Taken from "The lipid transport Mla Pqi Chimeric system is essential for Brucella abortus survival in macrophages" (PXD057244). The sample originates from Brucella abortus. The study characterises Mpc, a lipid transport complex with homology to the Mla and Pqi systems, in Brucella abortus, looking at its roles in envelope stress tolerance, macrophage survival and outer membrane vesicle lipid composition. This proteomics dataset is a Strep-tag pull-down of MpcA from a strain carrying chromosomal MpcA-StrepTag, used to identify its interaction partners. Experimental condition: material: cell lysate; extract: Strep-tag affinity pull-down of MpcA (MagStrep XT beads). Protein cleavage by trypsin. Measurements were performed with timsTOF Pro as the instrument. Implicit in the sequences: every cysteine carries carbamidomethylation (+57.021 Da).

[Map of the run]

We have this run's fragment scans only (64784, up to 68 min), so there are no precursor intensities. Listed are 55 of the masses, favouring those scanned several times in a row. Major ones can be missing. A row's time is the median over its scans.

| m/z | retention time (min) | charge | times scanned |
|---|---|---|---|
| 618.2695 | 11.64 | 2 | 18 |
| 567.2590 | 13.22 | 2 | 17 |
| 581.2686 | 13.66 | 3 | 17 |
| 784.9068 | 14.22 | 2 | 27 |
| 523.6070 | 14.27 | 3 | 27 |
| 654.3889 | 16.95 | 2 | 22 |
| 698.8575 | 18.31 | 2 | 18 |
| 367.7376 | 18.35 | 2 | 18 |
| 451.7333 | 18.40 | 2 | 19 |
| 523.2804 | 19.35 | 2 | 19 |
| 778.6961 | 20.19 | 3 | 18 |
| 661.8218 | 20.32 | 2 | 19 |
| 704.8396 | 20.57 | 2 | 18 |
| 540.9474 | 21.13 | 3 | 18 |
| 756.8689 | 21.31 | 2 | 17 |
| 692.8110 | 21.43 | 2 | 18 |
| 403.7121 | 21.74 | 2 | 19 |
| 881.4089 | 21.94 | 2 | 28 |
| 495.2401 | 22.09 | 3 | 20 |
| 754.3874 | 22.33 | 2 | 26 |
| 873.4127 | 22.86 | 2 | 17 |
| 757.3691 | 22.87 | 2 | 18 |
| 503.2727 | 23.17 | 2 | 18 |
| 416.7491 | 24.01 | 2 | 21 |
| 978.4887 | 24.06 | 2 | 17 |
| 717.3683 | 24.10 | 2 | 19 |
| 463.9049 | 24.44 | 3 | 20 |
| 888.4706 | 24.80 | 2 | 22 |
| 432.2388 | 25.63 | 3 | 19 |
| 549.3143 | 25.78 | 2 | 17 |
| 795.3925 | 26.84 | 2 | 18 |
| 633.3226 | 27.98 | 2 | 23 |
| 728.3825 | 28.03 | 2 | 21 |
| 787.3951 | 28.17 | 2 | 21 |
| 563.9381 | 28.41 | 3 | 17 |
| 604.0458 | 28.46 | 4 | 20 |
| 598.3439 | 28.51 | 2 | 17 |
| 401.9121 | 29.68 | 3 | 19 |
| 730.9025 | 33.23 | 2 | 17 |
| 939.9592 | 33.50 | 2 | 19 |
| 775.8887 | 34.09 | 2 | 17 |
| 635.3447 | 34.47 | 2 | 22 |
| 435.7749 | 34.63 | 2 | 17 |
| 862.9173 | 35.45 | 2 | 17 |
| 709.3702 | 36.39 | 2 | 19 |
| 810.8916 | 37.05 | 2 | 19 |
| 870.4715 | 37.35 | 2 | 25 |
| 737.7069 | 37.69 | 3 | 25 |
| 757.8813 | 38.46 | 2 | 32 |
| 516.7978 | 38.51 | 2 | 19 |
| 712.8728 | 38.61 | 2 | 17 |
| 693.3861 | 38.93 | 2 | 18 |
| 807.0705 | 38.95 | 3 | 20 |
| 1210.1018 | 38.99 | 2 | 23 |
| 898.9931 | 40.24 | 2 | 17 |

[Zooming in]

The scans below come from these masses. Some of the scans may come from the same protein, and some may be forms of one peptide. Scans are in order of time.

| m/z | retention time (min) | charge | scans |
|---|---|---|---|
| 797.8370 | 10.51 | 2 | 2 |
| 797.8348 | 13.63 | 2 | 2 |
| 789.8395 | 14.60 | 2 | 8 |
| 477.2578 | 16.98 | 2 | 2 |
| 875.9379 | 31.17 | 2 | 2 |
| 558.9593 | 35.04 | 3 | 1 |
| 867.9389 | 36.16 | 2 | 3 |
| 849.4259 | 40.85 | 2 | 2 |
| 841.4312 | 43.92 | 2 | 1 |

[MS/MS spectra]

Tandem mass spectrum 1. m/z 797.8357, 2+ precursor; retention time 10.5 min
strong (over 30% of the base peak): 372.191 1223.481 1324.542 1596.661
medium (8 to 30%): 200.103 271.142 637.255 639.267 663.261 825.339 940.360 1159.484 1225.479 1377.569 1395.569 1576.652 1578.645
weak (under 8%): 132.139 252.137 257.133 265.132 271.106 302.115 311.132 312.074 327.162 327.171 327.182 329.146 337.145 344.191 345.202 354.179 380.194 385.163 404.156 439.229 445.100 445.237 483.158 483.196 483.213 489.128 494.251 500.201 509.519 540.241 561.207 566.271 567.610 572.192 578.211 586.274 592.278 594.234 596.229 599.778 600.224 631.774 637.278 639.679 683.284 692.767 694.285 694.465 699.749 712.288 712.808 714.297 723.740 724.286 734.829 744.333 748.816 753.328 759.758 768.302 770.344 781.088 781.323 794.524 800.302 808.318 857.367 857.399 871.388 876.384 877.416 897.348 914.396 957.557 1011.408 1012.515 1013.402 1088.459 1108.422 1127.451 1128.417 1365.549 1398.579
Annotated peaks:
| m/z | ion |
|---|---|
| 637.255 | y5 |
| 724.286 | y6 +S |
| 825.339 | y7 +T |
| 940.360 | y8 +D |
| 1011.408 | y9 +A |
| 1223.481 | y11 +PD |
| 1324.542 | y12 +T |
| 1395.569 | y13 +A |
| 200.103 | b2 +AQ |
| 271.142 | b3 +A |
| 372.191 | b4 +T |
| 770.344 | b8 |
| 871.388 | b9 +T |
| 808.318 | y7-NH3 |
| 1108.422 | y10-H2O |
| 1159.484 | y11-CH4SO |
| 1377.569 | y13-H2O |
| 354.179 | b4-H2O |
| 344.191 | a4 |
| 500.201 | internal-PDADT |
Best candidate: AQATPDADTSGM(ox)EER
Reliability: confident, 99%
Other candidates: none found
Source protein: CcoO, cytochrome c oxidase, cbb3-type, subunit II (ccoO, Q57EZ8)

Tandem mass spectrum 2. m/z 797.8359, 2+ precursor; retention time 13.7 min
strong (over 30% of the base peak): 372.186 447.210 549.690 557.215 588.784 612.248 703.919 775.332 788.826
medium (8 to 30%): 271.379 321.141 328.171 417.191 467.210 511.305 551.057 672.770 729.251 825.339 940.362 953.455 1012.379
Same precursor as scan 1, but 3 min later. The peaks in common include scan 1's b4, y7 and y8.
Annotated peaks:
| m/z | ion |
|---|---|
| 825.339 | y7 |
| 940.362 | y8 +D |
| 612.248 | y11^2 +PDA |
| 372.186 | b4 |
| 788.826 | precursor-H2O^2 |
Best candidate: AQATPDADTSGM(ox)EER
Reliability: tentative, 60%
Other candidates: none found
Source protein: CcoO, cytochrome c oxidase, cbb3-type, subunit II (ccoO, Q57EZ8), if the peptide is right

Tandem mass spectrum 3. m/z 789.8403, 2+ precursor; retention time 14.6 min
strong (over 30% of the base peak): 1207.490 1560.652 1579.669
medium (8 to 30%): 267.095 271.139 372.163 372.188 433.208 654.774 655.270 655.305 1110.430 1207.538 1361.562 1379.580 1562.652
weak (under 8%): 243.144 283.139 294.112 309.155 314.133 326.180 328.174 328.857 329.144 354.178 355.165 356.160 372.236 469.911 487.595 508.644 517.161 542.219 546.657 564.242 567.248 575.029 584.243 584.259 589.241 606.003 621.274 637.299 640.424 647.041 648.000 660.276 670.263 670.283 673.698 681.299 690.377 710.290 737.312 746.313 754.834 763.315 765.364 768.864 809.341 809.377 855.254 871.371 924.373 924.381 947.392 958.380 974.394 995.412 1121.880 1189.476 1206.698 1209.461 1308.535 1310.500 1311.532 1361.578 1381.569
Relative to scan 1, the neutral mass is about 15.99 Da lighter. Recurring here: scan 1's b3, b4 and b9. Shifted by that mass: that scan's y5 to 621.274, y7 to 809.341, y8 to 924.373, y9 to 995.412, y11 to 1207.490.
Annotated peaks:
| m/z | ion |
|---|---|
| 433.208 | y3 +EER |
| 564.242 | y4 +M |
| 621.274 | y5 +G |
| 809.341 | y7 +TS |
| 924.373 | y8 +D |
| 995.412 | y9 +A |
| 1110.430 | y10 +D |
| 1207.490 | y11 +P |
| 1308.535 | y12 +T |
| 654.774 | y12^2 |
| 1379.580 | y13 +A |
| 271.139 | b3 +AQA |
| 372.188 | b4 +T |
| 584.259 | b6 +PD |
| 655.305 | b7 +A |
| 871.371 | b9 +DT |
| 1189.476 | y11-H2O |
| 1361.562 | y13-H2O |
| 681.299 | y13-H2O^2 |
| 354.178 | b4-H2O |
| 355.165 | b4-NH3 |
| 567.248 | b6-NH3 |
| 637.299 | b7-H2O |
| 243.144 | a3 |
| 314.133 | internal-TPD |
Best candidate: AQATPDADTSGMEER
Reliability: confident, 99%
Other candidates: none found
Source protein: CcoO, cytochrome c oxidase, cbb3-type, subunit II (ccoO, Q57EZ8)

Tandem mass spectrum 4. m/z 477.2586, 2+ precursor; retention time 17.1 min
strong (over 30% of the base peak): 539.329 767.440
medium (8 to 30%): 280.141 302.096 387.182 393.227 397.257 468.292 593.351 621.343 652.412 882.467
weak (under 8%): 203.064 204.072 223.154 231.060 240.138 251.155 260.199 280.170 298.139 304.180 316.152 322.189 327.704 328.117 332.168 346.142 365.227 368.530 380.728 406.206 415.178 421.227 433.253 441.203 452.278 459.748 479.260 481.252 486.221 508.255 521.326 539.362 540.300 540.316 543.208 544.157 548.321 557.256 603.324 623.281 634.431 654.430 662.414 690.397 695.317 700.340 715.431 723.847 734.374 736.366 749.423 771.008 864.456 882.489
Annotated peaks:
| m/z | ion |
|---|---|
| 260.199 | y2 +LK |
| 397.257 | y3 +H |
| 468.292 | y4 +A |
| 539.329 | y5 +A |
| 652.412 | y6 +I |
| 767.440 | y7 +D |
| 882.467 | y8 +D |
| 302.096 | b3 +ADD |
| 415.178 | b4 +I |
| 486.221 | b5 +A |
| 557.256 | b6 +A |
| 749.423 | y7-H2O |
| 864.456 | y8-H2O |
| 203.064 | internal-DD-CO |
| 231.060 | internal-DD |
| 280.141 | internal-AAH |
| 322.189 | internal-AHL |
| 393.227 | internal-IAAH |
Best candidate: ADDIAAHLK
Reliability: confident, 99%
Other candidates: none found
Source protein: CcoO, cytochrome c oxidase, cbb3-type, subunit II (ccoO, Q57EZ8)

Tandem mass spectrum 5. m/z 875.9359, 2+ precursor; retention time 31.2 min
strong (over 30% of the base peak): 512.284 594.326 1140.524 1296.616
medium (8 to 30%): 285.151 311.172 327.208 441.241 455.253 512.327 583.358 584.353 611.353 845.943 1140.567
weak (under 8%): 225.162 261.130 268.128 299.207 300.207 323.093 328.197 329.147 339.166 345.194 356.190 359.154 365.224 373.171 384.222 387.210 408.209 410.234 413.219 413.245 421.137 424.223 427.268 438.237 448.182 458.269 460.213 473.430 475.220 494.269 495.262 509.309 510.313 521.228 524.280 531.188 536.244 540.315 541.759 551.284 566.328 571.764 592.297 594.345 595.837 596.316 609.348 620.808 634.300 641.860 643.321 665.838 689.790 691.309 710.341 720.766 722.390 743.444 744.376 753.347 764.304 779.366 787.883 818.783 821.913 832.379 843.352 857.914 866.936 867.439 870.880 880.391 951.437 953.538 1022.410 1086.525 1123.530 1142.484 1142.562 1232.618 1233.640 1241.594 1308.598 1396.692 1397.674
Annotated peaks:
| m/z | ion |
|---|---|
| 779.366 | y6 |
| 880.391 | y7 +T |
| 1140.524 | y9 +PY |
| 1296.616 | y11 +GV |
| 285.151 | b3 +ANV |
| 356.190 | b4 +A |
| 455.253 | b5 +V |
| 512.284 | b6 +G |
| 611.353 | b7 +V |
| 1232.618 | y11-CH4SO |
| 268.128 | b3-NH3 |
| 339.166 | b4-NH3 |
| 438.237 | b5-NH3 |
| 494.269 | b6-H2O |
| 495.262 | b6-NH3 |
| 594.326 | b7-NH3 |
| 328.197 | a4 |
| 427.268 | a5 |
| 583.358 | a7 |
| 866.936 | precursor-H2O^2 |
| 867.439 | precursor-NH3^2 |
| 359.154 | internal-TQE |
| 384.222 | internal-NVAV |
Best candidate: ANVAVGVPYTQEM(ox)IDK
Reliability: fairly confident, 90%
Other candidates: none found
Source protein: CcoO, cytochrome c oxidase, cbb3-type, subunit II (ccoO, Q57EZ8)

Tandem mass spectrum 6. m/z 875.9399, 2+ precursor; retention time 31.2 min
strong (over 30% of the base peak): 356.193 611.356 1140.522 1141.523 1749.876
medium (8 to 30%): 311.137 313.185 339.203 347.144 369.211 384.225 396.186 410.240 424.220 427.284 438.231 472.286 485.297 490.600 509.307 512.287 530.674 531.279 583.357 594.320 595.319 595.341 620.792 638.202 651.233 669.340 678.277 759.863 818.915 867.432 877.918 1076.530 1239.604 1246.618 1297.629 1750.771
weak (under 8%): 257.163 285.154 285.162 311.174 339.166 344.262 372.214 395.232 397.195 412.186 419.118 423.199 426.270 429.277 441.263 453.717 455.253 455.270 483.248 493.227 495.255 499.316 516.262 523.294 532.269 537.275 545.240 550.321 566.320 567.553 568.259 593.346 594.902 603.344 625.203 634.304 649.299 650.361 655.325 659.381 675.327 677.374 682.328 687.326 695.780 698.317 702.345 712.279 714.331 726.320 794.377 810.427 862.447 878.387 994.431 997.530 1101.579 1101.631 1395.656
Same precursor as scan 5 and at about the same time. Recurring here: that scan's b3, b4, b5, b6, b7 and y9.
Annotated peaks:
| m/z | ion |
|---|---|
| 1140.522 | y9 |
| 1239.604 | y10 +V |
| 1395.656 | y12 +VG |
| 285.154 | b3 +ANV |
| 356.193 | b4 +A |
| 455.253 | b5 +V |
| 512.287 | b6 +G |
| 611.356 | b7 +V |
| 1076.530 | y9-CH4SO |
| 339.166 | b4-NH3 |
| 438.231 | b5-NH3 |
| 495.255 | b6-NH3 |
| 593.346 | b7-H2O |
| 594.320 | b7-NH3 |
| 257.163 | a3 |
| 583.357 | a7 |
| 867.432 | precursor-NH3^2 |
| 384.225 | internal-NVAV |
| 1141.523 | y9 13C |
Best candidate: ANVAVGVPYTQEM(ox)IDK
Reliability: fairly confident, 90%
Other candidates: none found
Source protein: CcoO, cytochrome c oxidase, cbb3-type, subunit II (ccoO, Q57EZ8)

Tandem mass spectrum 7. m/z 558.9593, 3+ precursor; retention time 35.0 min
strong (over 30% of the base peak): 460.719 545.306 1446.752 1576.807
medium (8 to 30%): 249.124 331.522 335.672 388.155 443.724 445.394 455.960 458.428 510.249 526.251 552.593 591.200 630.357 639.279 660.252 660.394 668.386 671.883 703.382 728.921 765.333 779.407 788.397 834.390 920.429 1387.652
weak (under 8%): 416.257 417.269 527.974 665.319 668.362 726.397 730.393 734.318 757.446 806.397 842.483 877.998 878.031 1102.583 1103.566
Annotated peaks:
| m/z | ion |
|---|---|
| 416.257 | y4 |
| 545.306 | y5 +E |
| 842.483 | y8 +SPL |
| 1102.583 | y10 +PY |
| 1446.752 | y13 +GMR |
| 788.397 | y14^2 +E |
| 335.672 | b6^2 |
| 920.429 | b8 +YS |
| 460.719 | b8^2 |
| 779.407 | y14-H2O^2 |
Best candidate: VEGMRPYSPLELAGR
Reliability: confident, 99%
Other candidates: none found
Source protein: CcoO, cytochrome c oxidase, cbb3-type, subunit II (ccoO, Q57EZ8)

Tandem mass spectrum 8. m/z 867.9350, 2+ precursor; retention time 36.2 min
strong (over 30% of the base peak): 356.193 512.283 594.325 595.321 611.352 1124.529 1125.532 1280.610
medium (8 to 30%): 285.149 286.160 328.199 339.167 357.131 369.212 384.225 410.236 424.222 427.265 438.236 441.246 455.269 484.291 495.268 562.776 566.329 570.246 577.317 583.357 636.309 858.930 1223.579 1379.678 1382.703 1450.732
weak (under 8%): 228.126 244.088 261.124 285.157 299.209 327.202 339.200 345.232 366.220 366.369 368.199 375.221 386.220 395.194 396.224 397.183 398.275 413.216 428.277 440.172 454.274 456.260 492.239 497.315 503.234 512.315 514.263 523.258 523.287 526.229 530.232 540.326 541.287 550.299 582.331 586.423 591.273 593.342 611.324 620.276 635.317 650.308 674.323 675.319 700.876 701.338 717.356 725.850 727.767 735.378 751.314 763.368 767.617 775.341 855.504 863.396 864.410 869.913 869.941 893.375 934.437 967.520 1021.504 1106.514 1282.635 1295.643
Relative to scan 5, the neutral mass is about 16.00 Da lighter. Shared peaks include that scan's b3, b4, b6 and b7. Shifted by that mass: that scan's y6 to 763.368, y9 to 1124.529, y11 to 1280.610.
Annotated peaks:
| m/z | ion |
|---|---|
| 375.221 | y3 +IDK |
| 635.317 | y5 +EM |
| 763.368 | y6 +Q |
| 864.410 | y7 +T |
| 1124.529 | y9 +PY |
| 562.776 | y9^2 |
| 1223.579 | y10 +V |
| 1280.610 | y11 +G |
| 1379.678 | y12 +V |
| 1450.732 | y13 +A |
| 285.157 | b3 +ANV |
| 356.193 | b4 +A |
| 455.269 | b5 +V |
| 512.283 | b6 +G |
| 611.352 | b7 +V |
| 1106.514 | y9-H2O |
| 717.356 | y13-NH3^2 |
| 339.167 | b4-NH3 |
| 438.236 | b5-NH3 |
| 593.342 | b7-H2O |
| 594.325 | b7-NH3 |
| 328.199 | a4 |
| 427.265 | a5 |
| 484.291 | a6 |
| 583.357 | a7 |
| 858.930 | precursor-H2O^2 |
| 261.124 | internal-PY |
| 327.202 | internal-VAVG |
| 384.225 | internal-NVAV |
Best candidate: ANVAVGVPYTQEMIDK
Reliability: fairly confident, 90%
Other candidates: none found
Source protein: CcoO, cytochrome c oxidase, cbb3-type, subunit II (ccoO, Q57EZ8)

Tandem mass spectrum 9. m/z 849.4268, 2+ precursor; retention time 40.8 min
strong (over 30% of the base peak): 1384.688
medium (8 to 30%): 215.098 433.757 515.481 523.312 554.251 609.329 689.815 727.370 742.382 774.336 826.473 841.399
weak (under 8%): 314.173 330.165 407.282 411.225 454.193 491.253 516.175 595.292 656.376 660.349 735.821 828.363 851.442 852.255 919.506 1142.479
Annotated peaks:
| m/z | ion |
|---|---|
| 1384.688 | y12 |
| 742.382 | y13^2 +V |
| 314.173 | b3 +DVV |
| 411.225 | b4 +P |
Best candidate: DVVPESVM(ox)PSYAFLK
Reliability: tentative, 60%
Other candidates: none found
Source protein: CcoO, cytochrome c oxidase, cbb3-type, subunit II (ccoO, Q57EZ8), if the peptide is right

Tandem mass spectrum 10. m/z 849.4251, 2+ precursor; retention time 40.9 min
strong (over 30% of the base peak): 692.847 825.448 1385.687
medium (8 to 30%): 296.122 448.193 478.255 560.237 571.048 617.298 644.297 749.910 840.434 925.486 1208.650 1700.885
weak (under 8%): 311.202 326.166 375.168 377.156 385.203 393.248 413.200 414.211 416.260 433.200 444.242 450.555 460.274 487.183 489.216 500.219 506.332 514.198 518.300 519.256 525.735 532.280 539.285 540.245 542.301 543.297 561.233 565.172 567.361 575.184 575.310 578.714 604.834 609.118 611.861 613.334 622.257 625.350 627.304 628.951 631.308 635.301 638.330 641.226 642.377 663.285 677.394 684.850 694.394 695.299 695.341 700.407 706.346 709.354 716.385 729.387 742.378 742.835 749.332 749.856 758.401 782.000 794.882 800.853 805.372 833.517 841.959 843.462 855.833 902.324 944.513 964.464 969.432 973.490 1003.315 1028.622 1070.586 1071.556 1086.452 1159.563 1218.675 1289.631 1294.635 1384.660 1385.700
Annotated peaks:
| m/z | ion |
|---|---|
| 825.448 | y7 |
| 1071.556 | y9 +VM(ox) |
| 1384.660 | y12 +PES |
| 692.847 | y12^2 |
| 742.378 | y13^2 +V |
| 627.304 | b6 |
| 635.301 | y11-H2O^2 |
| 840.434 | precursor-H2O^2 |
Best candidate: DVVPESVM(ox)PSYAFLK
Reliability: fairly confident, 90%
Other candidates: none found
Source protein: CcoO, cytochrome c oxidase, cbb3-type, subunit II (ccoO, Q57EZ8)

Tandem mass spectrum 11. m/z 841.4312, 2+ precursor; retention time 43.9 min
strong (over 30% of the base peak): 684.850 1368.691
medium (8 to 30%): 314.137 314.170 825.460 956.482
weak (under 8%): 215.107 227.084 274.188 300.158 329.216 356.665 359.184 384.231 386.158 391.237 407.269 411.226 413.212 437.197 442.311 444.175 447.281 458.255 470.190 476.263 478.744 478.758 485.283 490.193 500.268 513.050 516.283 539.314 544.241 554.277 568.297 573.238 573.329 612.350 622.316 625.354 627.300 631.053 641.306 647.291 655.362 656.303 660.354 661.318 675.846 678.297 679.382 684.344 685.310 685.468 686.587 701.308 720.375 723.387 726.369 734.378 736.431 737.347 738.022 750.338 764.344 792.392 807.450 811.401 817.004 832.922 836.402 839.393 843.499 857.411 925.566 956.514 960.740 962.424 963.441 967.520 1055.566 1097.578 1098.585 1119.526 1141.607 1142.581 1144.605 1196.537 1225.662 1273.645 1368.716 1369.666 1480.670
Against scan 10, this peptide measures about 15.99 Da lighter. The peaks in common include scan 10's b6 and y7. Shifted by that mass, divided by the ion's charge: that scan's y9 to 1055.566, y12 to 1368.691, y12^2 to 684.850, y13^2 to 734.378.
Annotated peaks:
| m/z | ion |
|---|---|
| 407.269 | y3 +FLK |
| 825.460 | y7 |
| 956.482 | y8 +M |
| 478.744 | y8^2 |
| 1055.566 | y9 +V |
| 1142.581 | y10 +S |
| 1368.691 | y12 +PE |
| 684.850 | y12^2 |
| 734.378 | y13^2 +V |
| 314.170 | b3 +DVV |
| 411.226 | b4 +P |
| 627.300 | b6 +ES |
| 726.369 | b7 +V |
| 857.411 | b8 +M |
| 807.450 | y7-H2O |
| 675.846 | y12-H2O^2 |
| 839.393 | b8-H2O |
| 832.922 | precursor-NH3^2 |
| 314.137 | internal-PES |
Best candidate: DVVPESVMPSYAFLK
Reliability: confident, 99%
Other candidates: none found
Source protein: CcoO, cytochrome c oxidase, cbb3-type, subunit II (ccoO, Q57EZ8)

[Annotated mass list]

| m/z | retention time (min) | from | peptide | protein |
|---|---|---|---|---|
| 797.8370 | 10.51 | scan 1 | AQATPDADTSGM(ox)EER | ccoO |
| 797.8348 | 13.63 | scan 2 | AQATPDADTSGM(ox)EER (uncertain) | ccoO, if the peptide is right |
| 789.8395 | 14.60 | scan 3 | AQATPDADTSGMEER | ccoO |
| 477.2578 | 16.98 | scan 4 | ADDIAAHLK | ccoO |
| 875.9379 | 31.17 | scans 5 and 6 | ANVAVGVPYTQEM(ox)IDK | ccoO |
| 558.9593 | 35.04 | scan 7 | VEGMRPYSPLELAGR | ccoO |
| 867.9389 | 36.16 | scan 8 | ANVAVGVPYTQEMIDK | ccoO |
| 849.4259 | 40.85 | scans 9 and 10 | DVVPESVM(ox)PSYAFLK | ccoO |
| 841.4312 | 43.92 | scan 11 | DVVPESVMPSYAFLK | ccoO |

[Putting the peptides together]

- Scans 1, 3, 4, 5, 6, 7, 8, 10 and 11: 5 peptides of CcoO, cytochrome c oxidase, cbb3-type, subunit II (ccoO, Q57EZ8). These scans cover residues 46-60, 133-147, 153-177 and 184-198 of its 243 residues. Scans 2 and 9 may belong here too.